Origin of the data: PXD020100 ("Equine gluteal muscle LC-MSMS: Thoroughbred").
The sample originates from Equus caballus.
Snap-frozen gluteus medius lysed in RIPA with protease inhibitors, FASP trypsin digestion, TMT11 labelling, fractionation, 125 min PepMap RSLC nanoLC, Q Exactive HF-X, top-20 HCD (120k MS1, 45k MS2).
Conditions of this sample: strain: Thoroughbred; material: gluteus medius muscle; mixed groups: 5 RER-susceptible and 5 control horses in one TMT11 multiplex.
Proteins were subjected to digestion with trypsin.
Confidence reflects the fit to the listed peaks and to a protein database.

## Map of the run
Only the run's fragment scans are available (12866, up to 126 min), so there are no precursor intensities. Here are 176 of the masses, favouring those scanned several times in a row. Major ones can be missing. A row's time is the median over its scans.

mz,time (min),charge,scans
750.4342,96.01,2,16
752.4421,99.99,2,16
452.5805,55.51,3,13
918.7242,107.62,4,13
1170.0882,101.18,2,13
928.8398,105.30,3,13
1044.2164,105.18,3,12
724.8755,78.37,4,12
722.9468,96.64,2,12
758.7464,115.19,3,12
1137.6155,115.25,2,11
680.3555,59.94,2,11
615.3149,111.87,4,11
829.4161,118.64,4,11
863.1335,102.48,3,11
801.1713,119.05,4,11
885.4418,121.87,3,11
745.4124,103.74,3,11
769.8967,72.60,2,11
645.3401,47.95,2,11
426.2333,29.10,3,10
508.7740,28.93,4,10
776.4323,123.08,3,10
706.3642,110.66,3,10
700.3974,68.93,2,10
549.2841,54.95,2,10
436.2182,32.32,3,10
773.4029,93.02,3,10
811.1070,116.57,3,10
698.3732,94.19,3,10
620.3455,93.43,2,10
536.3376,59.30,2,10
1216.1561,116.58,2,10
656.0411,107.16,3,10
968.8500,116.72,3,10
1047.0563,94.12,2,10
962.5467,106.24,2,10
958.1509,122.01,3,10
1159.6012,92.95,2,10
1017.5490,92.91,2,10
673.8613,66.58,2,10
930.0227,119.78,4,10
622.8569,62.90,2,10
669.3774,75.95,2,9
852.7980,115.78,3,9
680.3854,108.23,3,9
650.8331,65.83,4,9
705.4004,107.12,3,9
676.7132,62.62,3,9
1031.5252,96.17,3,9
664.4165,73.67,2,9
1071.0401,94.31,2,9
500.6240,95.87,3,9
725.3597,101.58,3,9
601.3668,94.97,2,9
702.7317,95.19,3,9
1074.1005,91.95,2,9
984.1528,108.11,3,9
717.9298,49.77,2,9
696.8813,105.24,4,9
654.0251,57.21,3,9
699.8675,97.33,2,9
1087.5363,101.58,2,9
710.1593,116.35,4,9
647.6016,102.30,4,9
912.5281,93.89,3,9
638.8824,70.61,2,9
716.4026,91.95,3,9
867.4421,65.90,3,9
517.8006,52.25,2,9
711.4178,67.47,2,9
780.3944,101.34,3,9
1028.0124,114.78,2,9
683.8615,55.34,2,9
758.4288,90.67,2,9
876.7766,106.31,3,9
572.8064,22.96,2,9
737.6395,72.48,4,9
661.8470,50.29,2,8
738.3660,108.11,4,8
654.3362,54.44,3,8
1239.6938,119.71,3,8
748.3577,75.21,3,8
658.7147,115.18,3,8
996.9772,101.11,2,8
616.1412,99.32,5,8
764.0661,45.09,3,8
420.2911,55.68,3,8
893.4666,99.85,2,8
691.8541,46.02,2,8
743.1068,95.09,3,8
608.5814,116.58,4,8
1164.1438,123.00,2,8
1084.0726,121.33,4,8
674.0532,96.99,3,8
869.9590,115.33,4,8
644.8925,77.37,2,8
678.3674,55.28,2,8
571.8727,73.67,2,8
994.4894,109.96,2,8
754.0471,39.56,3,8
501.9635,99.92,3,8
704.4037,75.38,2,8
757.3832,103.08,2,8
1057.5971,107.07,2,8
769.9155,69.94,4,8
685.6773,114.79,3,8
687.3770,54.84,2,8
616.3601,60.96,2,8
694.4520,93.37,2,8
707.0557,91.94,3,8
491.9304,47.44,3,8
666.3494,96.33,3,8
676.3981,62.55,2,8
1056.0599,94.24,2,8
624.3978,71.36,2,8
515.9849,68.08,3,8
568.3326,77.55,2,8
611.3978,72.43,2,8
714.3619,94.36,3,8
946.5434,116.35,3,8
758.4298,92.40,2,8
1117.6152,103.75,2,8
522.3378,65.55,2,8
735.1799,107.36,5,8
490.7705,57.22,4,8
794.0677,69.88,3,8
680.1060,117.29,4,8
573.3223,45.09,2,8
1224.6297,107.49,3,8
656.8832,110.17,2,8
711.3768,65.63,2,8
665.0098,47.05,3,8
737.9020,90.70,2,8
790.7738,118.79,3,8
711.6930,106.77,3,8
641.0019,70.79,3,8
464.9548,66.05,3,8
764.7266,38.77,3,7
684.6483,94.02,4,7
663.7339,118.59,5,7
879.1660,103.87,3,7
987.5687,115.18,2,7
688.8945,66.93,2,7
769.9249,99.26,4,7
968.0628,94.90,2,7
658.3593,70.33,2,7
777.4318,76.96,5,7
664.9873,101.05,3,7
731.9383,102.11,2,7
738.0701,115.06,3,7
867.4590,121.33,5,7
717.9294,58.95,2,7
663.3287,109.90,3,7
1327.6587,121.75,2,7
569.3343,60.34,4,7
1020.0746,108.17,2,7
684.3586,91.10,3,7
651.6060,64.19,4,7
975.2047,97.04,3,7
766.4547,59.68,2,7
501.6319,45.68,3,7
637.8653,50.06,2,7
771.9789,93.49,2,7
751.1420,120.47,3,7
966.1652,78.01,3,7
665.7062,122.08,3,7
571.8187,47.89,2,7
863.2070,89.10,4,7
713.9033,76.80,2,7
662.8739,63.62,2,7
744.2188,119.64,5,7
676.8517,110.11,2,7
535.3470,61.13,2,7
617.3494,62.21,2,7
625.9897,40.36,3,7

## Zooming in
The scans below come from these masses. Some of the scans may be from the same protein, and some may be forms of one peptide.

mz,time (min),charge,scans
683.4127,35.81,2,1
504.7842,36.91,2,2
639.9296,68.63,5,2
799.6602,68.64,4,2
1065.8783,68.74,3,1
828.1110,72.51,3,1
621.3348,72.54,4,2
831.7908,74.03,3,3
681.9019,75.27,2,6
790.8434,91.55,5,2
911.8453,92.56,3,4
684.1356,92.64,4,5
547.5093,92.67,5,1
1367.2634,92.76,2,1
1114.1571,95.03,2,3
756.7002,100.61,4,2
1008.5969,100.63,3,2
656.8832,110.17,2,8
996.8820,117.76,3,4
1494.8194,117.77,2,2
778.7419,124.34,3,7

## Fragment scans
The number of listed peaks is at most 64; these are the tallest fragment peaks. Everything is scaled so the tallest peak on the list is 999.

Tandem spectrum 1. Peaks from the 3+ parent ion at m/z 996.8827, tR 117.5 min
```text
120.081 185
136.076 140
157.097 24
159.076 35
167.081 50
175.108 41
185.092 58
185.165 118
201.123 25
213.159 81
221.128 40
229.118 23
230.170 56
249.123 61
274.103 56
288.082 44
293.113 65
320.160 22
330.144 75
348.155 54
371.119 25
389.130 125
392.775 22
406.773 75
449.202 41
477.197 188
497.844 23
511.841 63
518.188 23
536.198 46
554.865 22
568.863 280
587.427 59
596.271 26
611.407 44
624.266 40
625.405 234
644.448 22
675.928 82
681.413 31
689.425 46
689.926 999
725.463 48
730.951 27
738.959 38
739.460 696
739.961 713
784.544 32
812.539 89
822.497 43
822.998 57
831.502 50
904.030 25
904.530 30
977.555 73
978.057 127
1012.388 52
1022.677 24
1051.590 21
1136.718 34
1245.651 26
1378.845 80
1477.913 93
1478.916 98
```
Suggested sequence: [TMT6plex]-K[TMT6plex]GPAPLNLEVPSYEFTGDDLVIVG
Assignment confidence: 0.90
From: Cytochrome b-c1 complex subunit Rieske, mitochondrial (UQCRFS1, F6QGE9)
Peak assignments:
| m/z | ion |
|---|---|
| 175.108 | y2 |
| 587.427 | b1 |
| 644.448 | b2 |
| 812.539 | b4 |
| 406.773 | b4^2 |
| 1022.677 | b6 |
| 511.841 | b6^2 |
| 1136.718 | b7 |
| 568.863 | b7^2 |
| 625.405 | b8^2 |
| 1378.845 | b9 |
| 689.926 | b9^2 |
| 1477.913 | b10 |
| 739.460 | b10^2 |
| 831.502 | b12^2 |
| 977.555 | b14^2 |
| 157.097 | y2-18 |
| 681.413 | b9-17^2 |
| 730.951 | b10-17^2 |
| 822.497 | b12-18^2 |
| 904.030 | b13-18^2 |
| 784.544 | a4 |
| 159.076 | int. TG |
| 167.081 | int. PS-18 |
| 185.092 | int. PS |
| 185.165 | int. LV-28 |
| 201.123 | int. EV-28 |
| 213.159 | int. LV |
| 221.128 | int. FT-28 |
| 229.118 | int. EV |
| 249.123 | int. FT |
| 274.103 | int. TGD |
| 288.082 | int. GDD |
| 293.113 | int. YE |
| 330.144 | int. PSY-18 |
| 348.155 | int. PSY |
| 389.130 | int. TGDD |
| 477.197 | int. PSYE |
| 624.266 | int. PSYEF |
| 120.081 | F immonium |
| 136.076 | Y immonium |
| 230.170 | intact tag |
| 739.961 | b10^2 13C |
| 822.998 | b12-18^2 13C |
| 904.530 | b13-18^2 13C |
| 978.057 | b14^2 13C |
| 1478.916 | b10 13C |

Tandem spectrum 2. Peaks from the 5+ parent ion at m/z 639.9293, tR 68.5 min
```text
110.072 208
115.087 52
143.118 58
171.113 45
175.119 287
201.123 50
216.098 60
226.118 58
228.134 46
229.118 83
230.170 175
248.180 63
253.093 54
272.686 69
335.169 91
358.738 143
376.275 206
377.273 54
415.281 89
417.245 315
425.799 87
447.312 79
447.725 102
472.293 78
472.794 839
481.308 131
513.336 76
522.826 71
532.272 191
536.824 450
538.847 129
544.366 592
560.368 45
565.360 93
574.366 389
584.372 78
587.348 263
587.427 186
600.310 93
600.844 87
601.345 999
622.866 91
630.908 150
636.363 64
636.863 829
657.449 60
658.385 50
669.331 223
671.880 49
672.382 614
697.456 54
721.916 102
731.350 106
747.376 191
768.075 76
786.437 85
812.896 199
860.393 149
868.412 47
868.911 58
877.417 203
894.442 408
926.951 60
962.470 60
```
Suggested sequence: [TMT6plex]-K[TMT6plex]EIDQEAAVEMSQLRDPQHDLER
Assignment confidence: 0.99
From: Cytochrome b-c1 complex subunit Rieske, mitochondrial (UQCRFS1, F6QGE9)
Peak assignments:
| m/z | ion |
|---|---|
| 175.119 | y1 |
| 417.245 | y3 |
| 532.272 | y4 |
| 669.331 | y5 |
| 335.169 | y5^2 |
| 894.442 | y7 |
| 447.725 | y7^2 |
| 747.376 | y12^2 |
| 812.896 | y13^2 |
| 877.417 | y14^2 |
| 926.951 | y15^2 |
| 962.470 | y16^2 |
| 587.427 | b1 |
| 358.738 | b2^2 |
| 415.281 | b3^2 |
| 472.794 | b4^2 |
| 536.824 | b5^2 |
| 601.345 | b6^2 |
| 636.863 | b7^2 |
| 672.382 | b8^2 |
| 721.916 | b9^2 |
| 786.437 | b10^2 |
| 768.075 | b16^3 |
| 868.412 | y14-18^2 |
| 868.911 | y14-17^2 |
| 143.118 | int. AV-28 |
| 171.113 | int. AV |
| 201.123 | int. ID-28 |
| 216.098 | int. SQ |
| 226.118 | int. PQ |
| 229.118 | int. ID |
| 253.093 | int. HD |
| 110.072 | H immonium |
| 230.170 | intact tag |

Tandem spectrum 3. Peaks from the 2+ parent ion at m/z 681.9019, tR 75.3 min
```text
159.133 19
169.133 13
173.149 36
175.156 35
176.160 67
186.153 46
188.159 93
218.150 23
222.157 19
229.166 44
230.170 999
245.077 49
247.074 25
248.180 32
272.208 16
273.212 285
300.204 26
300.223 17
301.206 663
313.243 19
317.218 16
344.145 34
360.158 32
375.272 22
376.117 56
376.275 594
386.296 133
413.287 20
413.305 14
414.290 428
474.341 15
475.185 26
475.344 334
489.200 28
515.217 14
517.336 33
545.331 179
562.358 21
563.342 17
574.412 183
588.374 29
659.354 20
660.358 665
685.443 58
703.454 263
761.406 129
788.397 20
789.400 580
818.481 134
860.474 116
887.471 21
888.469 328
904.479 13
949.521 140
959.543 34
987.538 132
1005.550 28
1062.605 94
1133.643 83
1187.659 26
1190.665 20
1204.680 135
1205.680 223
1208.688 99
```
Suggested sequence: [TMT6plex]-ALMDEVVK[TMT6plex]
Assignment confidence: 0.99
From: Phosphoglycerate kinase 1 (PGK1, P00559)
Peak assignments:
| m/z | ion |
|---|---|
| 376.275 | y1 |
| 475.344 | y2 |
| 574.412 | y3 |
| 703.454 | y4 |
| 818.481 | y5 |
| 949.521 | y6 |
| 1062.605 | y7 |
| 301.206 | b1 |
| 414.290 | b2 |
| 545.331 | b3 |
| 660.358 | b4 |
| 789.400 | b5 |
| 888.469 | b6 |
| 987.538 | b7 |
| 685.443 | y4-18 |
| 273.212 | a1 |
| 386.296 | a2 |
| 517.336 | a3 |
| 761.406 | a5 |
| 860.474 | a6 |
| 959.543 | a7 |
| 245.077 | int. DE |
| 247.074 | int. MD |
| 344.145 | int. DEV |
| 360.158 | int. LMD |
| 376.117 | int. MDE |
| 475.185 | int. MDEV |
| 489.200 | int. LMDE |
| 230.170 | intact tag |

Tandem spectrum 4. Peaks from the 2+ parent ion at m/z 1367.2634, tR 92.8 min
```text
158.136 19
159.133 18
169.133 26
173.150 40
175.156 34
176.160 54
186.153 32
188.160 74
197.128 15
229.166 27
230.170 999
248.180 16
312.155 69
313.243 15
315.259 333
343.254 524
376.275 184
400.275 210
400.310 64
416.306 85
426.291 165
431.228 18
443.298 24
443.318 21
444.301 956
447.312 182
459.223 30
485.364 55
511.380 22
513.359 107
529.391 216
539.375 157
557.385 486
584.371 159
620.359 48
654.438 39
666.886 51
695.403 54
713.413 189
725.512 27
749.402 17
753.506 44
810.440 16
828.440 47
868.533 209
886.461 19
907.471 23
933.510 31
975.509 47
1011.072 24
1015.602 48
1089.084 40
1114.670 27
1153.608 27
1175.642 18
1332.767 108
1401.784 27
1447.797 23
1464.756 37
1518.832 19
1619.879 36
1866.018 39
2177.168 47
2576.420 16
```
Suggested sequence: [TMT6plex]-ITLPVDFVTADK[TMT6plex]FDEHAK[TMT6plex]
Assignment confidence: 0.99
From: a variant or close relative of Phosphoglycerate kinase 1 (PGK1, P00559)
Peak assignments:
| m/z | ion |
|---|---|
| 376.275 | y1 |
| 447.312 | y2 |
| 584.371 | y3 |
| 713.413 | y4 |
| 828.440 | y5 |
| 975.509 | y6 |
| 1332.767 | y7 |
| 1447.797 | y8 |
| 1518.832 | y9 |
| 1619.879 | y10 |
| 810.440 | y10^2 |
| 1866.018 | y12 |
| 933.510 | y12^2 |
| 2177.168 | y15 |
| 1089.084 | y15^2 |
| 343.254 | b1 |
| 444.301 | b2 |
| 557.385 | b3 |
| 654.438 | b4 |
| 753.506 | b5 |
| 868.533 | b6 |
| 1015.602 | b7 |
| 1114.670 | b8 |
| 1401.784 | b11 |
| 1011.072 | b14^2 |
| 695.403 | y4-18 |
| 426.291 | b2-18 |
| 539.375 | b3-18 |
| 315.259 | a1 |
| 416.306 | a2 |
| 529.391 | a3 |
| 725.512 | a5 |
| 169.133 | int. PV-28 |
| 197.128 | int. PV |
| 312.155 | int. PVD |
| 459.223 | int. PVDF |
| 620.359 | int. DK[TMT6plex]F |
| 749.402 | int. K[TMT6plex]FDE |
| 230.170 | intact tag |

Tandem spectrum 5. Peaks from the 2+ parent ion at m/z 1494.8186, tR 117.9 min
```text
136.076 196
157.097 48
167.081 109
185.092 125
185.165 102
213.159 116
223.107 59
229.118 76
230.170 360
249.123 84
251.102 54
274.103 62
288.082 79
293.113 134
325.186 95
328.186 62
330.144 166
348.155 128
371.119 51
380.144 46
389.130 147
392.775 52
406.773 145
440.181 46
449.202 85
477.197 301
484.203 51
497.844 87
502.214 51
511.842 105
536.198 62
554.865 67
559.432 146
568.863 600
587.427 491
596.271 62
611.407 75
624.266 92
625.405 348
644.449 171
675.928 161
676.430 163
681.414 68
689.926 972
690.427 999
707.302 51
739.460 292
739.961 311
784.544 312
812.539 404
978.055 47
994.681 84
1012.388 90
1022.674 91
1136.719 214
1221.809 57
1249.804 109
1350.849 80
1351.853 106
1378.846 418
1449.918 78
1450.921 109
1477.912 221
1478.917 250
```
The same neutral mass as scan 1, in a different charge state and at about the same time. Recurring here: that scan's b1, b2, b4, b6, b7, b9 and b10.
Suggested sequence: [TMT6plex]-K[TMT6plex]GPAPLNLEVPSYEFTGDDLVIVG
Assignment confidence: 0.90
From: Cytochrome b-c1 complex subunit Rieske, mitochondrial (UQCRFS1, F6QGE9)
Peak assignments:
| m/z | ion |
|---|---|
| 587.427 | b1 |
| 644.449 | b2 |
| 812.539 | b4 |
| 1022.674 | b6 |
| 1136.719 | b7 |
| 1249.804 | b8 |
| 1378.846 | b9 |
| 1477.912 | b10 |
| 157.097 | y2-18 |
| 559.432 | a1 |
| 784.544 | a4 |
| 994.681 | a6 |
| 1221.809 | a8 |
| 1350.849 | a9 |
| 1449.918 | a10 |
| 274.103 | int. TGD |
| 288.082 | int. GDD |
| 325.186 | int. PLN |
| 328.186 | int. DLV |
| 330.144 | int. PSY-18 |
| 348.155 | int. PSY |
| 380.144 | int. SYE |
| 389.130 | int. TGDD |
| 440.181 | int. YEF |
| 477.197 | int. PSYE |
| 624.266 | int. PSYEF |
| 136.076 | Y immonium |
| 230.170 | intact tag |
| 1351.853 | a9 13C |
| 1450.921 | a10 13C |
| 1478.917 | b10 13C |

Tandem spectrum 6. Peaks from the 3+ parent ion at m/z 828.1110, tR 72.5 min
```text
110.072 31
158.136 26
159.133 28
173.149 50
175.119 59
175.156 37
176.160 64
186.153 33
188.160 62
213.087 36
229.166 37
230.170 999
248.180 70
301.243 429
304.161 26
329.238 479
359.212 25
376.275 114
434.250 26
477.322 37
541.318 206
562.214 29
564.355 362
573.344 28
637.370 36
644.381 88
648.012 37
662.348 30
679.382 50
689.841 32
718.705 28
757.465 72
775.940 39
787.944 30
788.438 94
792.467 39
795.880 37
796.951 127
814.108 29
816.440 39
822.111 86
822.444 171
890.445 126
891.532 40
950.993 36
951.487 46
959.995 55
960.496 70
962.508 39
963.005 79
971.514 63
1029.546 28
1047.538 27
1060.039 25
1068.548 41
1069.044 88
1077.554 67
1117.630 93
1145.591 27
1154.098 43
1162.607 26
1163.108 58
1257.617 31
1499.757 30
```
Suggested sequence: [TMT6plex]-VPDFSDYRRPEVLDSTK[TMT6plex]
Assignment confidence: 0.99
From: Cytochrome b-c1 complex subunit Rieske, mitochondrial (UQCRFS1, F6QGE9)
Peak assignments:
| m/z | ion |
|---|---|
| 376.275 | y1 |
| 477.322 | y2 |
| 564.355 | y3 |
| 679.382 | y4 |
| 792.467 | y5 |
| 891.532 | y6 |
| 1117.630 | y8 |
| 637.370 | y9^2 |
| 796.951 | y11^2 |
| 971.514 | y14^2 |
| 648.012 | y14^3 |
| 1077.554 | y16^2 |
| 718.705 | y16^3 |
| 329.238 | b1 |
| 541.318 | b3 |
| 890.445 | b6 |
| 959.995 | b14^2 |
| 787.944 | y11-18^2 |
| 788.438 | y11-17^2 |
| 962.508 | y14-18^2 |
| 963.005 | y14-17^2 |
| 1068.548 | y16-18^2 |
| 1069.044 | y16-17^2 |
| 950.993 | b14-18^2 |
| 951.487 | b14-17^2 |
| 301.243 | a1 |
| 822.111 | p-18^3 |
| 822.444 | p-17^3 |
| 213.087 | int. PD |
| 562.214 | int. PDFSD |
| 230.170 | intact tag |
| 960.496 | b14^2 13C |

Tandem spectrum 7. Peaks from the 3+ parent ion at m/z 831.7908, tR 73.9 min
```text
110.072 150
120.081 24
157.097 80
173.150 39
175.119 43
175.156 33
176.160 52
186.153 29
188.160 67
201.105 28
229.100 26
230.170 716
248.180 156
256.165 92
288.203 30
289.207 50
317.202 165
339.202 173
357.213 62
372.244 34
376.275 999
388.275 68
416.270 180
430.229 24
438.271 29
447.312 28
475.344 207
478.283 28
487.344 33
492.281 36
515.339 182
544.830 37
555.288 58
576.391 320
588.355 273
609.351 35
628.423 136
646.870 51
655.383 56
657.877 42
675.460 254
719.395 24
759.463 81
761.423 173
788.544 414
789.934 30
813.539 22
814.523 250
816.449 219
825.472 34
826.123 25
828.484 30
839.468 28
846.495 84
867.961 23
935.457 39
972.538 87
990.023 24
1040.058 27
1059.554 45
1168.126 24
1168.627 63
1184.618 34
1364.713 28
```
Suggested sequence: [TMT6plex]-SVVLMSHLGRPDGVPMPDK[TMT6plex]
Assignment confidence: 0.95
From: a variant or close relative of Phosphoglycerate kinase 1 (PGK1, P00559)
Peak assignments:
| m/z | ion |
|---|---|
| 376.275 | y1 |
| 588.355 | y3 |
| 719.395 | y4 |
| 816.449 | y5 |
| 972.538 | y7 |
| 1184.618 | y9 |
| 867.961 | y14^2 |
| 990.023 | y16^2 |
| 317.202 | b1 |
| 416.270 | b2 |
| 515.339 | b3 |
| 628.423 | b4 |
| 759.463 | b5 |
| 846.495 | b6 |
| 492.281 | b7^2 |
| 655.383 | b10^2 |
| 761.423 | b12^2 |
| 789.934 | b13^2 |
| 839.468 | b14^2 |
| 1059.554 | b18^2 |
| 828.484 | b6-18 |
| 646.870 | b10-17^2 |
| 289.207 | a1 |
| 388.275 | a2 |
| 487.344 | a3 |
| 826.123 | p-17^3 |
| 157.097 | int. GV |
| 201.105 | int. PM-28 |
| 229.100 | int. PM |
| 110.072 | H immonium |
| 230.170 | intact tag |

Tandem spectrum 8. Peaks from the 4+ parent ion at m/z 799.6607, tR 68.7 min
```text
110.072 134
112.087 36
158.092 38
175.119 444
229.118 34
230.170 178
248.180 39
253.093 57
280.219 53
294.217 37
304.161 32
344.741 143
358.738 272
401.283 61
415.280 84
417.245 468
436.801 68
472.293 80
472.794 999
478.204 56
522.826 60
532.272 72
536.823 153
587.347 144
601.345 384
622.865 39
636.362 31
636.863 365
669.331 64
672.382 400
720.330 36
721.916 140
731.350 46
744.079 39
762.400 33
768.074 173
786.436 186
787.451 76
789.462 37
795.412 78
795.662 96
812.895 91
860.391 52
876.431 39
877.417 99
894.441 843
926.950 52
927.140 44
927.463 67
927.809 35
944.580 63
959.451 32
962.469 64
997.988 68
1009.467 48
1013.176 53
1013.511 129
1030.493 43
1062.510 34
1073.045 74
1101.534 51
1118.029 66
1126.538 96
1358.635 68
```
The same neutral mass as scan 2, in a different charge state and at about the same time. Shared peaks include that scan's y3, y4, y5, y7, y13^2, y14^2, y15^2 and y16^2.
Suggested sequence: [TMT6plex]-K[TMT6plex]EIDQEAAVEMSQLRDPQHDLER
Assignment confidence: 0.99
From: Cytochrome b-c1 complex subunit Rieske, mitochondrial (UQCRFS1, F6QGE9)
Peak assignments:
| m/z | ion |
|---|---|
| 175.119 | y1 |
| 304.161 | y2 |
| 417.245 | y3 |
| 532.272 | y4 |
| 669.331 | y5 |
| 894.441 | y7 |
| 1009.467 | y8 |
| 812.895 | y13^2 |
| 877.417 | y14^2 |
| 926.950 | y15^2 |
| 962.469 | y16^2 |
| 997.988 | y17^2 |
| 1062.510 | y18^2 |
| 1126.538 | y19^2 |
| 294.217 | b1^2 |
| 358.738 | b2^2 |
| 415.280 | b3^2 |
| 944.580 | b4 |
| 472.794 | b4^2 |
| 536.823 | b5^2 |
| 601.345 | b6^2 |
| 636.863 | b7^2 |
| 672.382 | b8^2 |
| 721.916 | b9^2 |
| 786.436 | b10^2 |
| 768.074 | b16^3 |
| 927.140 | b20^3 |
| 158.092 | y1-17 |
| 876.431 | y7-18 |
| 1118.029 | y19-17^2 |
| 795.412 | p-17^4 |
| 229.118 | int. ID |
| 253.093 | int. HD |
| 478.204 | int. DPQH |
| 720.330 | int. PQHDLE |
| 110.072 | H immonium |
| 112.087 | R-17 immonium |
| 230.170 | intact tag |
| 795.662 | p-17^4 13C |

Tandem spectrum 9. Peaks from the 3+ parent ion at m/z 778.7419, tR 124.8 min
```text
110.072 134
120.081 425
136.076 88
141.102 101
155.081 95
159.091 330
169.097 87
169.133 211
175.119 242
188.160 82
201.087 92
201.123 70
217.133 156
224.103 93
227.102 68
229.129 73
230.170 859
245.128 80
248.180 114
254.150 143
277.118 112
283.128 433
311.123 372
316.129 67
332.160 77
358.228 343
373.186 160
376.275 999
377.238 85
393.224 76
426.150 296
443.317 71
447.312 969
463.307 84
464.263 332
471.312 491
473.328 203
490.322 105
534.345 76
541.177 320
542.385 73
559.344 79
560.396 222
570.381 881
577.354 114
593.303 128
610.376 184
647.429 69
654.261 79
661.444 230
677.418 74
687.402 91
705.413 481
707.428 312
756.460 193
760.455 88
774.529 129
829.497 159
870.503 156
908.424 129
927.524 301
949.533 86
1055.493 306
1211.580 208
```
Suggested sequence: [TMT6plex]-QIVWNGPVGVFEWEAFAR
Assignment confidence: 0.99
From: Phosphoglycerate kinase 1 (PGK1, P00559)
Peak assignments:
| m/z | ion |
|---|---|
| 175.119 | y1 |
| 393.224 | y3 |
| 464.263 | y4 |
| 593.303 | y5 |
| 908.424 | y7 |
| 1055.493 | y8 |
| 1211.580 | y10 |
| 358.228 | b1 |
| 471.312 | b2 |
| 570.381 | b3 |
| 756.460 | b4 |
| 870.503 | b5 |
| 927.524 | b6 |
| 229.129 | y2-17 |
| 443.317 | a2 |
| 542.385 | a3 |
| 254.150 | int. GPV |
| 120.081 | F immonium |
| 159.091 | W immonium |
| 230.170 | intact tag |

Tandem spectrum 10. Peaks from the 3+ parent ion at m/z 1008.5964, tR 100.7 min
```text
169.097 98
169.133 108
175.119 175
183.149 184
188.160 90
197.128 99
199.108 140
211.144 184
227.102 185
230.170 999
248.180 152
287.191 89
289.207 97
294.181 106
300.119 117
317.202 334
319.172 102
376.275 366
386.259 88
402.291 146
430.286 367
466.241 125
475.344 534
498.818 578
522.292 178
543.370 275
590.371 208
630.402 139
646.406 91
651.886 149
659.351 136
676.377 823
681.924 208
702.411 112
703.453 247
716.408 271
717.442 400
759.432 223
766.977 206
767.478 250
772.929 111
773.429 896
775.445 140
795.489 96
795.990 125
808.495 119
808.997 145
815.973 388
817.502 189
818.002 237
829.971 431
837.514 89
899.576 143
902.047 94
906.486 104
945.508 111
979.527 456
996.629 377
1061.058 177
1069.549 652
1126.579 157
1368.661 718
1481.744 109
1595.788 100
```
Suggested sequence: [TMT6plex]-GVAGALRPLVQAAVTPAPEPPVLDVK[TMT6plex]
Assignment confidence: 0.99
From: Cytochrome b-c1 complex subunit Rieske, mitochondrial (UQCRFS1, F6QGE9)
Peak assignments:
| m/z | ion |
|---|---|
| 376.275 | y1 |
| 475.344 | y2 |
| 590.371 | y3 |
| 703.453 | y4 |
| 899.576 | y6 |
| 996.629 | y7 |
| 498.818 | y7^2 |
| 287.191 | b1 |
| 386.259 | b2 |
| 646.406 | b11^2 |
| 681.924 | b12^2 |
| 717.442 | b13^2 |
| 766.977 | b14^2 |
| 817.502 | b15^2 |
| 837.514 | b7-17 |
| 808.495 | b15-18^2 |
| 294.181 | int. PPV |
| 522.292 | int. PPVLD |
| 230.170 | intact tag |
| 767.478 | b14^2 13C |
| 808.997 | b15-18^2 13C |
| 818.002 | b15^2 13C |
Apparently also in the isolation window: [TMT6plex]-SLLSGEEK[TMT6plex]ENLPSDYMVPIFSGR, 3+, precursor 1009.53. Ions: y1 175.119, y3 319.172, b2 430.286, y4 466.241, b3 543.370, b4 630.402, y6 676.377, y7 775.445, y8 906.486, b7 945.508, y9 1069.549, y12 1368.661, y13 1481.744, y14 1595.788

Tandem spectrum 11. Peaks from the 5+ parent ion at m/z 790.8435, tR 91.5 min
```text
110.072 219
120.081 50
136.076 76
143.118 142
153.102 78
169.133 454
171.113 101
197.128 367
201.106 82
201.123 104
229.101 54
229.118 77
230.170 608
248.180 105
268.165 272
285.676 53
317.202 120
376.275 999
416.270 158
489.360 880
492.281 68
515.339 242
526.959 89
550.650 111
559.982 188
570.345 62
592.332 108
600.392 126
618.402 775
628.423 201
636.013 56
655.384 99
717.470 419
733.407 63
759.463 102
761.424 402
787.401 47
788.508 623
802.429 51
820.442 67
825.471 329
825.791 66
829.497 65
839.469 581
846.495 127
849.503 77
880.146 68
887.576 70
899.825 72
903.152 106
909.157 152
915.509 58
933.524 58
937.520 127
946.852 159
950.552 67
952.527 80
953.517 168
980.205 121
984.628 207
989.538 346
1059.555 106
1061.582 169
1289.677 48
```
Suggested sequence: [TMT6plex]-SVVLMSHLGRPDVGPMPDK[TMT6plex]YSLQPVAVELK[TMT6plex]
Assignment confidence: 0.60
Competing matches: [TMT6plex]-SVVLMSHLGRPDGVPMPDK[TMT6plex]YSLQPVAVELK[TMT6plex] (0.40)
Different peptides fit this precursor.
From: Phosphoglycerate kinase 1 (PGK1, P00559), if the peptide is right
Peak assignments (first sequence):
| m/z | ion |
|---|---|
| 376.275 | y1 |
| 489.360 | y2 |
| 618.402 | y3 |
| 717.470 | y4 |
| 788.508 | y5 |
| 887.576 | y6 |
| 984.628 | y7 |
| 317.202 | b1 |
| 416.270 | b2 |
| 515.339 | b3 |
| 628.423 | b4 |
| 759.463 | b5 |
| 846.495 | b6 |
| 492.281 | b7^2 |
| 655.384 | b10^2 |
| 761.424 | b12^2 |
| 839.469 | b14^2 |
| 559.982 | b14^3 |
| 592.332 | b15^3 |
| 953.517 | b16^2 |
| 636.013 | b16^3 |
| 1059.555 | b18^2 |
| 825.791 | b19^3 |
| 880.146 | b20^3 |
| 909.157 | b21^3 |
| 946.852 | b22^3 |
| 989.538 | b23^3 |
| 600.392 | y3-18 |
| 143.118 | int. LG-28 |
| 169.133 | int. PV-28 |
| 171.113 | int. LG |
| 197.128 | int. PV |
| 201.106 | int. PM-28 |
| 201.123 | int. SL |
| 229.101 | int. PM |
| 229.118 | int. VE |
| 268.165 | int. PVA |
| 570.345 | int. PDK[TMT6plex] |
| 733.407 | int. PDK[TMT6plex]Y |
| 820.442 | int. PDK[TMT6plex]YS |
| 933.524 | int. PDK[TMT6plex]YSL |
| 110.072 | H immonium |
| 136.076 | Y immonium |
| 230.170 | intact tag |

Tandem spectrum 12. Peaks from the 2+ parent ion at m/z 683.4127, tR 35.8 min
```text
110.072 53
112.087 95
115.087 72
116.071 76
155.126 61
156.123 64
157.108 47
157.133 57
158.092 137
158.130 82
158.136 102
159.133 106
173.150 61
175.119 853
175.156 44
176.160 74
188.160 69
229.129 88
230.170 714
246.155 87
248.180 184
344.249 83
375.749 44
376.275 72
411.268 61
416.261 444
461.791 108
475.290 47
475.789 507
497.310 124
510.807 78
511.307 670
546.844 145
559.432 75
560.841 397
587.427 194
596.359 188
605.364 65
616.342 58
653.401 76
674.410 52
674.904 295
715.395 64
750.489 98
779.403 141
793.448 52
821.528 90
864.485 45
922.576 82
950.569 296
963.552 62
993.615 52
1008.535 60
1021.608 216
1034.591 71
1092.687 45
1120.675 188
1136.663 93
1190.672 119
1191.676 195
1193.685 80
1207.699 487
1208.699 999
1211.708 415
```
Suggested sequence: [TMT6plex]-K[TMT6plex]YAEAVAR
Assignment confidence: 0.99
From: Phosphoglycerate kinase 1 (PGK1, P00559)
Peak assignments:
| m/z | ion |
|---|---|
| 175.119 | y1 |
| 246.155 | y2 |
| 416.261 | y4 |
| 616.342 | y6 |
| 779.403 | y7 |
| 587.427 | b1 |
| 750.489 | b2 |
| 821.528 | b3 |
| 950.569 | b4 |
| 475.789 | b4^2 |
| 1021.608 | b5 |
| 511.307 | b5^2 |
| 1120.675 | b6 |
| 560.841 | b6^2 |
| 596.359 | b7^2 |
| 157.108 | y1-18 |
| 158.092 | y1-17 |
| 229.129 | y2-17 |
| 559.432 | a1 |
| 922.576 | a4 |
| 993.615 | a5 |
| 1092.687 | a6 |
| 674.410 | p-18^2 |
| 674.904 | p-17^2 |
| 112.087 | R-17 immonium |
| 230.170 | intact tag |

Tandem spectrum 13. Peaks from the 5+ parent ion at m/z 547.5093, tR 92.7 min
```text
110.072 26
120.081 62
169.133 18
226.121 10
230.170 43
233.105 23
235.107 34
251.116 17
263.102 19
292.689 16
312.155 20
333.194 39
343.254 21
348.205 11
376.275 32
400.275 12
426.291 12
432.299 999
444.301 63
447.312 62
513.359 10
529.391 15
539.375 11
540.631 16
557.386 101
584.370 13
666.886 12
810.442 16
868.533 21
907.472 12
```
Same neutral mass as scan 4, in a different charge state and at about the same time. The peaks in common include scan 4's b1, b2, b3, b6, y1, y2, y3 and y10^2.
Suggested sequence: [TMT6plex]-ITLPVDFVTADK[TMT6plex]FDEHAK[TMT6plex]
Assignment confidence: 0.99
From: a variant or close relative of Phosphoglycerate kinase 1 (PGK1, P00559)
Peak assignments:
| m/z | ion |
|---|---|
| 376.275 | y1 |
| 447.312 | y2 |
| 584.370 | y3 |
| 292.689 | y3^2 |
| 666.886 | y7^2 |
| 810.442 | y10^2 |
| 540.631 | y10^3 |
| 343.254 | b1 |
| 444.301 | b2 |
| 557.386 | b3 |
| 868.533 | b6 |
| 348.205 | y4-18^2 |
| 426.291 | b2-18 |
| 539.375 | b3-18 |
| 529.391 | a3 |
| 312.155 | int. PVD |
| 110.072 | H immonium |
| 120.081 | F immonium |
| 230.170 | intact tag |

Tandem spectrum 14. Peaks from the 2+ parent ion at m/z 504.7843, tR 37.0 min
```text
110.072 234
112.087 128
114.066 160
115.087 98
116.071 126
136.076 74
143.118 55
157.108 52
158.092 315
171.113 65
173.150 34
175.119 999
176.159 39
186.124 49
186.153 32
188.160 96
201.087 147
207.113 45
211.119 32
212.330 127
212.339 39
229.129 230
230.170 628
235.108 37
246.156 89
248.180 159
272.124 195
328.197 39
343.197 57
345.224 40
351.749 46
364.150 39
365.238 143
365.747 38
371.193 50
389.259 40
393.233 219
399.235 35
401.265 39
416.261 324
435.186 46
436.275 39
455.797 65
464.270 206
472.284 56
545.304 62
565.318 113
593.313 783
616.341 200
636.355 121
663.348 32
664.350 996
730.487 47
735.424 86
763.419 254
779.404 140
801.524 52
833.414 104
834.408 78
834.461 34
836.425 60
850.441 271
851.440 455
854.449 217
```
Compared with scan 12, this peptide measures about 357.26 Da lighter. The peaks in common include scan 12's y1, y2, y4 and y6. Moved by the same mass: scan 12's b2 to 393.233 (b1 here), b3 to 464.270 (b2 here), b4 to 593.313 (b3 here), b5 to 664.350 (b4 here), b6 to 763.419 (b5 here).
Suggested sequence: [TMT6plex]-YAEAVAR
Assignment confidence: 0.99
From: Phosphoglycerate kinase 1 (PGK1, P00559)
Peak assignments:
| m/z | ion |
|---|---|
| 175.119 | y1 |
| 246.156 | y2 |
| 345.224 | y3 |
| 416.261 | y4 |
| 545.304 | y5 |
| 616.341 | y6 |
| 393.233 | b1 |
| 464.270 | b2 |
| 593.313 | b3 |
| 664.350 | b4 |
| 763.419 | b5 |
| 834.461 | b6 |
| 157.108 | y1-18 |
| 158.092 | y1-17 |
| 229.129 | y2-17 |
| 328.197 | y3-17 |
| 399.235 | y4-17 |
| 365.238 | a1 |
| 436.275 | a2 |
| 565.318 | a3 |
| 636.355 | a4 |
| 735.424 | a5 |
| 143.118 | int. AV-28 |
| 171.113 | int. AV |
| 201.087 | int. AE |
| 272.124 | int. AEA |
| 371.193 | int. AEAV |
| 112.087 | R-17 immonium |
| 136.076 | Y immonium |
| 230.170 | intact tag |

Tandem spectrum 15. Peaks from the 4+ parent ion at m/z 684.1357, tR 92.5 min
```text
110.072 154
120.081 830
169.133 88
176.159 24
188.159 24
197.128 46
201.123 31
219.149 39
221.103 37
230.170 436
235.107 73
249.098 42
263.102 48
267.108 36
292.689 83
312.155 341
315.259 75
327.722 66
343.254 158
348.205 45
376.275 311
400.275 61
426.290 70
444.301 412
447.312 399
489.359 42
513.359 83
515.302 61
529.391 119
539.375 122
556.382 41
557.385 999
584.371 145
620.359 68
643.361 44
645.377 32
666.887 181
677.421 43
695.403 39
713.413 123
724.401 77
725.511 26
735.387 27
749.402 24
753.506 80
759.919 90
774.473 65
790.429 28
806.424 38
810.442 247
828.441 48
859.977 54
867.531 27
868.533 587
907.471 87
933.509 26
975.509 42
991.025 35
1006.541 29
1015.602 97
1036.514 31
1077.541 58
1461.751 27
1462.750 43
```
The same neutral mass as scan 4, at another charge and at about the same time. Recurring here: that scan's y1, y2, y3, y4, y5, y6, y10^2 and y12^2.
Suggested sequence: [TMT6plex]-ITLPVDFVTADK[TMT6plex]FDEHAK[TMT6plex]
Assignment confidence: 0.99
From: a variant or close relative of Phosphoglycerate kinase 1 (PGK1, P00559)
Peak assignments:
| m/z | ion |
|---|---|
| 376.275 | y1 |
| 447.312 | y2 |
| 584.371 | y3 |
| 292.689 | y3^2 |
| 713.413 | y4 |
| 828.441 | y5 |
| 975.509 | y6 |
| 666.887 | y7^2 |
| 724.401 | y8^2 |
| 759.919 | y9^2 |
| 810.442 | y10^2 |
| 859.977 | y11^2 |
| 933.509 | y12^2 |
| 991.025 | y13^2 |
| 343.254 | b1 |
| 444.301 | b2 |
| 557.385 | b3 |
| 753.506 | b5 |
| 868.533 | b6 |
| 1015.602 | b7 |
| 695.403 | y4-18 |
| 348.205 | y4-18^2 |
| 426.290 | b2-18 |
| 539.375 | b3-18 |
| 315.259 | a1 |
| 529.391 | a3 |
| 725.511 | a5 |
| 169.133 | int. PV-28 |
| 197.128 | int. PV |
| 201.123 | int. VT |
| 235.107 | int. DF-28 |
| 249.098 | int. EH-18 |
| 263.102 | int. DF |
| 267.108 | int. EH |
| 312.155 | int. PVD |
| 620.359 | int. DK[TMT6plex]F |
| 645.377 | int. TADK[TMT6plex] |
| 735.387 | int. DK[TMT6plex]FD |
| 749.402 | int. K[TMT6plex]FDE |
| 110.072 | H immonium |
| 120.081 | F immonium |
| 230.170 | intact tag |

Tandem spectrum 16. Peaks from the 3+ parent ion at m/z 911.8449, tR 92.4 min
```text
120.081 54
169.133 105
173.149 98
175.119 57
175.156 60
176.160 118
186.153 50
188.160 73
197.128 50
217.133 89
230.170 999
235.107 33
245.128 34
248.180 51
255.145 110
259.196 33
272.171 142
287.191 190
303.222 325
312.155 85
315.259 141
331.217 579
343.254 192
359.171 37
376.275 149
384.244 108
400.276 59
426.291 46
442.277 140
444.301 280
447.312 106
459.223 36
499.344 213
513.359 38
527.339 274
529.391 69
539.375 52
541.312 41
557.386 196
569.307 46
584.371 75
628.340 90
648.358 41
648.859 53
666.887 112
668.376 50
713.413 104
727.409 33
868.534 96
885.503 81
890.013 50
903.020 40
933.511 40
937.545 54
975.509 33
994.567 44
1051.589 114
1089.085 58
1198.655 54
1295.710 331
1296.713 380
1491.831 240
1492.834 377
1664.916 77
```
Same neutral mass as scan 4, at another charge and at about the same time. The peaks in common include that scan's b6, y1, y2, y3, y4, y6, y12^2 and y15^2.
Suggested sequence: [TMT6plex]-ITLPVDFVTADK[TMT6plex]FDEHAK[TMT6plex]
Assignment confidence: 0.99
From: a variant or close relative of Phosphoglycerate kinase 1 (PGK1, P00559)
Peak assignments:
| m/z | ion |
|---|---|
| 376.275 | y1 |
| 447.312 | y2 |
| 584.371 | y3 |
| 713.413 | y4 |
| 975.509 | y6 |
| 666.887 | y7^2 |
| 933.511 | y12^2 |
| 1089.085 | y15^2 |
| 343.254 | b1 |
| 444.301 | b2 |
| 557.386 | b3 |
| 868.534 | b6 |
| 426.291 | b2-18 |
| 539.375 | b3-18 |
| 315.259 | a1 |
| 529.391 | a3 |
| 312.155 | int. PVD |
| 459.223 | int. PVDF |
| 120.081 | F immonium |
| 230.170 | intact tag |
Apparently also in the isolation window: [TMT6plex]-TPVPFGGPLVGEAVPR, 2+, precursor 911.52. Ions: y1 175.119, y2 272.171, y4 442.277, b3 527.339, y6 628.340, y7 727.409, b7 885.503, y9 937.545, y10 994.567, y11 1051.589, y12 1198.655, y13 1295.710, y15 1491.831

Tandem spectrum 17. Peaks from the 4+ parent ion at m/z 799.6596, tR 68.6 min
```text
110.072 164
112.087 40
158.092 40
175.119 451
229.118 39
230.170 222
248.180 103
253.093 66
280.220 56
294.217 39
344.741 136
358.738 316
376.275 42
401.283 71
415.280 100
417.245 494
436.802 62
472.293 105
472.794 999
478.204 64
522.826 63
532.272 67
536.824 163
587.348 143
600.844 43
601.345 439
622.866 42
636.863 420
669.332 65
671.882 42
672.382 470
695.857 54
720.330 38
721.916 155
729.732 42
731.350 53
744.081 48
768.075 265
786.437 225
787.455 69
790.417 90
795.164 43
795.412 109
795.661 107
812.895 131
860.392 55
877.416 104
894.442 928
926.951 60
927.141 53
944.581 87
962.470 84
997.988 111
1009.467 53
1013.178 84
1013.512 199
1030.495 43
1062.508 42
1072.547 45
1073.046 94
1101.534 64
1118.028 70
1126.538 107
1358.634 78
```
The same neutral mass as scan 2, in a different charge state and at about the same time. The peaks in common include that scan's y3, y4, y5, y7, y13^2, y14^2, y15^2 and y16^2.
Suggested sequence: [TMT6plex]-K[TMT6plex]EIDQEAAVEMSQLRDPQHDLER
Assignment confidence: 0.99
From: Cytochrome b-c1 complex subunit Rieske, mitochondrial (UQCRFS1, F6QGE9)
Peak assignments:
| m/z | ion |
|---|---|
| 175.119 | y1 |
| 417.245 | y3 |
| 532.272 | y4 |
| 669.332 | y5 |
| 894.442 | y7 |
| 1009.467 | y8 |
| 812.895 | y13^2 |
| 877.416 | y14^2 |
| 926.951 | y15^2 |
| 962.470 | y16^2 |
| 997.988 | y17^2 |
| 1062.508 | y18^2 |
| 1126.538 | y19^2 |
| 294.217 | b1^2 |
| 358.738 | b2^2 |
| 415.280 | b3^2 |
| 944.581 | b4 |
| 472.794 | b4^2 |
| 536.824 | b5^2 |
| 601.345 | b6^2 |
| 636.863 | b7^2 |
| 672.382 | b8^2 |
| 721.916 | b9^2 |
| 786.437 | b10^2 |
| 729.732 | b15^3 |
| 768.075 | b16^3 |
| 927.141 | b20^3 |
| 158.092 | y1-17 |
| 1118.028 | y19-17^2 |
| 795.164 | p-18^4 |
| 795.412 | p-17^4 |
| 229.118 | int. ID |
| 253.093 | int. HD |
| 478.204 | int. DPQH |
| 720.330 | int. PQHDLE |
| 110.072 | H immonium |
| 112.087 | R-17 immonium |
| 230.170 | intact tag |
| 795.661 | p-17^4 13C |

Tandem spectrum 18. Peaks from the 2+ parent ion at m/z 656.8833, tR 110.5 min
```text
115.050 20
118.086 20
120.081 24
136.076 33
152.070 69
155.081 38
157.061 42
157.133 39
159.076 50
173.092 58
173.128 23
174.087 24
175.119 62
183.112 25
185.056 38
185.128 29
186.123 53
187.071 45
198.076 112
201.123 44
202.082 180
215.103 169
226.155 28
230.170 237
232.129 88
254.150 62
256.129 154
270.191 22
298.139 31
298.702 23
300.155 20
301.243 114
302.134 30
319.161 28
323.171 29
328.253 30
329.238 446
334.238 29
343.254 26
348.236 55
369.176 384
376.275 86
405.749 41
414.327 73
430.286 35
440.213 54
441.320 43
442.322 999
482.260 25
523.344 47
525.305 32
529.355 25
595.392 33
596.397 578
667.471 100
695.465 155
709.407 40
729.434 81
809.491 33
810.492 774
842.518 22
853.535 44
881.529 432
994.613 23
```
Suggested sequence: [TMT6plex]-VLPGVDALSNV
Assignment confidence: 0.99
From: Phosphoglycerate kinase 1 (PGK1, P00559)
Peak assignments:
| m/z | ion |
|---|---|
| 118.086 | y1 |
| 232.129 | y2 |
| 319.161 | y3 |
| 329.238 | b1 |
| 442.322 | b2 |
| 596.397 | b4 |
| 695.465 | b5 |
| 810.492 | b6 |
| 881.529 | b7 |
| 994.613 | b8 |
| 215.103 | y2-17 |
| 302.134 | y3-17 |
| 301.243 | a1 |
| 414.327 | a2 |
| 667.471 | a5 |
| 853.535 | a7 |
| 155.081 | int. PG |
| 157.133 | int. AL-28 |
| 159.076 | int. DA-28 |
| 173.128 | int. LS-28 |
| 174.087 | int. SN-28 |
| 183.112 | int. LS-18 |
| 185.128 | int. AL |
| 187.071 | int. DA |
| 201.123 | int. LS |
| 202.082 | int. SN |
| 254.150 | int. PGV |
| 300.155 | int. DAL |
| 369.176 | int. PGVD |
| 440.213 | int. PGVDA |
| 230.170 | intact tag |

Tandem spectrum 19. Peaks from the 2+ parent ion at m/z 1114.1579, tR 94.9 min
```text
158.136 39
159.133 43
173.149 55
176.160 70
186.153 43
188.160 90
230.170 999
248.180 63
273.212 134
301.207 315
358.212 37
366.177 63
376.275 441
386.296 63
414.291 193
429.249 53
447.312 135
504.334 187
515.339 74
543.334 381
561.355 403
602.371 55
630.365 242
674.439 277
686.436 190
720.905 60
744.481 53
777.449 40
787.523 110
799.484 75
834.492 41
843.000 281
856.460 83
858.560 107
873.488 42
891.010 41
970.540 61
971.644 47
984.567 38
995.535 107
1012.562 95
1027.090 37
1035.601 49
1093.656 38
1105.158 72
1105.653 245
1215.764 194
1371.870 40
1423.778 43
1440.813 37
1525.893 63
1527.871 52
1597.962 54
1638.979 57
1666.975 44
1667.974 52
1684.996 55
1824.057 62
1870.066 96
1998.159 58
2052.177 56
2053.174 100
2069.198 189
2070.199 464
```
Suggested sequence: [TMT6plex]-ALESPERPFLAILGGAK[TMT6plex]
Assignment confidence: 0.99
From: Phosphoglycerate kinase 1 (PGK1, P00559)
Peak assignments:
| m/z | ion |
|---|---|
| 376.275 | y1 |
| 447.312 | y2 |
| 504.334 | y3 |
| 561.355 | y4 |
| 674.439 | y5 |
| 787.523 | y6 |
| 858.560 | y7 |
| 971.644 | y8 |
| 1215.764 | y10 |
| 1371.870 | y11 |
| 686.436 | y11^2 |
| 1597.962 | y13 |
| 799.484 | y13^2 |
| 1684.996 | y14 |
| 843.000 | y14^2 |
| 301.207 | b1 |
| 414.291 | b2 |
| 543.334 | b3 |
| 630.365 | b4 |
| 856.460 | b6 |
| 1012.562 | b7 |
| 1440.813 | b11 |
| 720.905 | b11^2 |
| 777.449 | b12^2 |
| 1666.975 | b13 |
| 891.010 | b15^2 |
| 1667.974 | y14-17 |
| 834.492 | y14-17^2 |
| 995.535 | b7-17 |
| 1423.778 | b11-17 |
| 273.212 | a1 |
| 386.296 | a2 |
| 515.339 | a3 |
| 602.371 | a4 |
| 984.567 | a7 |
| 1638.979 | a13 |
| 1105.158 | p-18^2 |
| 1105.653 | p-17^2 |
| 358.212 | int. PFL |
| 429.249 | int. PFLA |
| 230.170 | intact tag |

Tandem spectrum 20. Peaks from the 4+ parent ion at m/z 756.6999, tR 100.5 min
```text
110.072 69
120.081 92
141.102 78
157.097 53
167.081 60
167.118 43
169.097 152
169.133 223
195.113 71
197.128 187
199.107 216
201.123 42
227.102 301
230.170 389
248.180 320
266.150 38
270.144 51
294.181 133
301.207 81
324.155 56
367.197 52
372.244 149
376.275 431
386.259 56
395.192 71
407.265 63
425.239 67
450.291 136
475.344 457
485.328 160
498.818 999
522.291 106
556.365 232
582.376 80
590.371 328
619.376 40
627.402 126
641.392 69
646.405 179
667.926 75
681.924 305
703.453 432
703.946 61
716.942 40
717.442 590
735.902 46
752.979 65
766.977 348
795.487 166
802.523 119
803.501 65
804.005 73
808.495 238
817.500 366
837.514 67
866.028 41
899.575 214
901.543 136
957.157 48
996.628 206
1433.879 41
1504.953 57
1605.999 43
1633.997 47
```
The same neutral mass as scan 10, at another charge and at about the same time. Shared peaks include that scan's b15^2, y1, y2, y3, y4, y6, y7 and y7^2.
Suggested sequence: [TMT6plex]-GVAGALRPLVQAAVTPAPEPPVLDVK[TMT6plex]
Assignment confidence: 0.98
From: Cytochrome b-c1 complex subunit Rieske, mitochondrial (UQCRFS1, F6QGE9)
Peak assignments:
| m/z | ion |
|---|---|
| 376.275 | y1 |
| 475.344 | y2 |
| 590.371 | y3 |
| 703.453 | y4 |
| 802.523 | y5 |
| 899.575 | y6 |
| 450.291 | y6^2 |
| 996.628 | y7 |
| 498.818 | y7^2 |
| 386.259 | b2 |
| 582.376 | b10^2 |
| 646.405 | b11^2 |
| 681.924 | b12^2 |
| 1433.879 | b13 |
| 717.442 | b13^2 |
| 766.977 | b14^2 |
| 1633.997 | b15 |
| 817.500 | b15^2 |
| 866.028 | b16^2 |
| 901.543 | b17^2 |
| 808.495 | b15-18^2 |
| 1605.999 | a15 |
| 141.102 | int. PA-28 |
| 167.118 | int. PP-28 |
| 169.097 | int. PA |
| 169.133 | int. PV-28 |
| 195.113 | int. PP |
| 197.128 | int. PV |
| 199.107 | int. TP |
| 201.123 | int. VT |
| 227.102 | int. PE |
| 266.150 | int. PAP |
| 270.144 | int. TPA |
| 294.181 | int. PPV |
| 324.155 | int. PEP |
| 367.197 | int. TPAP |
| 395.192 | int. PAPE |
| 407.265 | int. PPVL |
| 425.239 | int. PVLD |
| 522.291 | int. PPVLD |
| 230.170 | intact tag |

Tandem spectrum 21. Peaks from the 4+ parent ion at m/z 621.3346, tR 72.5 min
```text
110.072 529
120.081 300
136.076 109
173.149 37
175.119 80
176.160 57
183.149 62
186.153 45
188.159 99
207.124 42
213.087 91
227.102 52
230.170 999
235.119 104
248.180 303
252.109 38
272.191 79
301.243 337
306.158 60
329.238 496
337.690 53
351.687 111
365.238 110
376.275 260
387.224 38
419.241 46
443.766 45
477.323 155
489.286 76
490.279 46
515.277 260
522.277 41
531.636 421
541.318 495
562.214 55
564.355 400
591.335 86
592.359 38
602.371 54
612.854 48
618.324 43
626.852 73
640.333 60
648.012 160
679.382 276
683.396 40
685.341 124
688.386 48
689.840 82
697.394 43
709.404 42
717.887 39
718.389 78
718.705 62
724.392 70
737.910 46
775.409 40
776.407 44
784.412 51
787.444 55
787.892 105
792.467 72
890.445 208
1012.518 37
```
Same neutral mass as scan 6, in a different charge state and at about the same time. Shared peaks include scan 6's b6, y1, y2, y3, y4, y5, y14^3 and y16^3.
Suggested sequence: [TMT6plex]-VPDFSDYRRPEVLDSTK[TMT6plex]
Assignment confidence: 0.99
From: Cytochrome b-c1 complex subunit Rieske, mitochondrial (UQCRFS1, F6QGE9)
Peak assignments:
| m/z | ion |
|---|---|
| 376.275 | y1 |
| 477.323 | y2 |
| 564.355 | y3 |
| 679.382 | y4 |
| 792.467 | y5 |
| 531.636 | y11^3 |
| 648.012 | y14^3 |
| 718.705 | y16^3 |
| 329.238 | b1 |
| 541.318 | b3 |
| 688.386 | b4 |
| 890.445 | b6 |
| 640.333 | b14^3 |
| 787.892 | b11-17^2 |
| 301.243 | a1 |
| 213.087 | int. PD |
| 227.102 | int. PE |
| 562.214 | int. PDFSD |
| 120.081 | F immonium |
| 136.076 | Y immonium |
| 230.170 | intact tag |

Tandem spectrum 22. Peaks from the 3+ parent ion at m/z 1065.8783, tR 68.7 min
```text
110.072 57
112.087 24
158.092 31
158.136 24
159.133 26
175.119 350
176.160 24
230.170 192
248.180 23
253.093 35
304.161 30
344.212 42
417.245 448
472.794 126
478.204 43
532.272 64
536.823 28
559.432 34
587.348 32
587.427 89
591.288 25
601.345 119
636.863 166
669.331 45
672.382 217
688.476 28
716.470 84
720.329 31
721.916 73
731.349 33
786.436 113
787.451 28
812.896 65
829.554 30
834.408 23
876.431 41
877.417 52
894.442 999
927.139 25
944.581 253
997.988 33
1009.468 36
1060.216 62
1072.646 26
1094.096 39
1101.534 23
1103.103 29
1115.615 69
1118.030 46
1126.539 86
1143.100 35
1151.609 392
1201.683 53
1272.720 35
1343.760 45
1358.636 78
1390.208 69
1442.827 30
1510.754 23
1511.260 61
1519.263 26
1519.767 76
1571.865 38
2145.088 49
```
The same neutral mass as scan 8, at another charge and at about the same time. The peaks in common include scan 8's y4, y5, y7, y8, y13^2, y14^2, y17^2 and y19^2.
Suggested sequence: [TMT6plex]-K[TMT6plex]EIDQEAAVEMSQLRDPQHDLER
Assignment confidence: 0.99
From: Cytochrome b-c1 complex subunit Rieske, mitochondrial (UQCRFS1, F6QGE9)
Peak assignments:
| m/z | ion |
|---|---|
| 175.119 | y1 |
| 304.161 | y2 |
| 417.245 | y3 |
| 532.272 | y4 |
| 669.331 | y5 |
| 894.442 | y7 |
| 1009.468 | y8 |
| 812.896 | y13^2 |
| 877.417 | y14^2 |
| 997.988 | y17^2 |
| 1126.539 | y19^2 |
| 587.427 | b1 |
| 716.470 | b2 |
| 829.554 | b3 |
| 944.581 | b4 |
| 472.794 | b4^2 |
| 1072.646 | b5 |
| 536.823 | b5^2 |
| 1201.683 | b6 |
| 601.345 | b6^2 |
| 1272.720 | b7 |
| 636.863 | b7^2 |
| 1343.760 | b8 |
| 672.382 | b8^2 |
| 1442.827 | b9 |
| 721.916 | b9^2 |
| 1571.865 | b10 |
| 786.436 | b10^2 |
| 1094.096 | b15^2 |
| 1151.609 | b16^2 |
| 1390.208 | b20^2 |
| 1511.260 | b22^2 |
| 158.092 | y1-17 |
| 876.431 | y7-18 |
| 1118.030 | y19-17^2 |
| 1143.100 | b16-17^2 |
| 559.432 | a1 |
| 688.476 | a2 |
| 1060.216 | p-17^3 |
| 253.093 | int. HD |
| 478.204 | int. DPQH |
| 591.288 | int. PQHDL |
| 720.329 | int. PQHDLE |
| 110.072 | H immonium |
| 112.087 | R-17 immonium |
| 230.170 | intact tag |

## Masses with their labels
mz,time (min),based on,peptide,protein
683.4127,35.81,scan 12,[TMT6plex]-K[TMT6plex]YAEAVAR,PGK1
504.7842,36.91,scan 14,[TMT6plex]-YAEAVAR,PGK1
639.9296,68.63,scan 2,[TMT6plex]-K[TMT6plex]EIDQEAAVEMSQLRDPQHDLER,UQCRFS1
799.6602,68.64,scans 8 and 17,[TMT6plex]-K[TMT6plex]EIDQEAAVEMSQLRDPQHDLER,UQCRFS1
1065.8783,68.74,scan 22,[TMT6plex]-K[TMT6plex]EIDQEAAVEMSQLRDPQHDLER,UQCRFS1
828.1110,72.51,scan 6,[TMT6plex]-VPDFSDYRRPEVLDSTK[TMT6plex],UQCRFS1
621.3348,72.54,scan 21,[TMT6plex]-VPDFSDYRRPEVLDSTK[TMT6plex],UQCRFS1
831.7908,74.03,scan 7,[TMT6plex]-SVVLMSHLGRPDGVPMPDK[TMT6plex],a variant or close relative of PGK1
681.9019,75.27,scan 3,[TMT6plex]-ALMDEVVK[TMT6plex],PGK1
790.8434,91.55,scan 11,[TMT6plex]-SVVLMSHLGRPDVGPMPDK[TMT6plex]YSLQPVAVELK[TMT6plex] (uncertain),"PGK1, if the peptide is right"
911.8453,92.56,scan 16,[TMT6plex]-ITLPVDFVTADK[TMT6plex]FDEHAK[TMT6plex],a variant or close relative of PGK1
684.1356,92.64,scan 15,[TMT6plex]-ITLPVDFVTADK[TMT6plex]FDEHAK[TMT6plex],a variant or close relative of PGK1
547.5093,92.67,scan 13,[TMT6plex]-ITLPVDFVTADK[TMT6plex]FDEHAK[TMT6plex],a variant or close relative of PGK1
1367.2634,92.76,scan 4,[TMT6plex]-ITLPVDFVTADK[TMT6plex]FDEHAK[TMT6plex],a variant or close relative of PGK1
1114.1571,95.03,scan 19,[TMT6plex]-ALESPERPFLAILGGAK[TMT6plex],PGK1
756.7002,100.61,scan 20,[TMT6plex]-GVAGALRPLVQAAVTPAPEPPVLDVK[TMT6plex],UQCRFS1
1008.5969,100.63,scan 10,[TMT6plex]-GVAGALRPLVQAAVTPAPEPPVLDVK[TMT6plex],UQCRFS1
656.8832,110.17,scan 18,[TMT6plex]-VLPGVDALSNV,PGK1
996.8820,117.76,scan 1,[TMT6plex]-K[TMT6plex]GPAPLNLEVPSYEFTGDDLVIVG,UQCRFS1
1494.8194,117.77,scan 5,[TMT6plex]-K[TMT6plex]GPAPLNLEVPSYEFTGDDLVIVG,UQCRFS1
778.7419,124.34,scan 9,[TMT6plex]-QIVWNGPVGVFEWEAFAR,PGK1

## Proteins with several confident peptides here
- Scans 1, 2, 5, 6, 8, 10, 17, 20, 21 and 22: 4 peptides of Cytochrome b-c1 complex subunit Rieske, mitochondrial (UQCRFS1, F6QGE9). These scans cover residues 21-46, 85-101, 182-204 and 251-274 of its 274 residues.
- Scans 3, 4, 7, 9, 12, 13, 14, 15, 16, 18 and 19: 8 peptides of Phosphoglycerate kinase 1 (PGK1, P00559) or of its close relatives. Scan 11 may belong here too.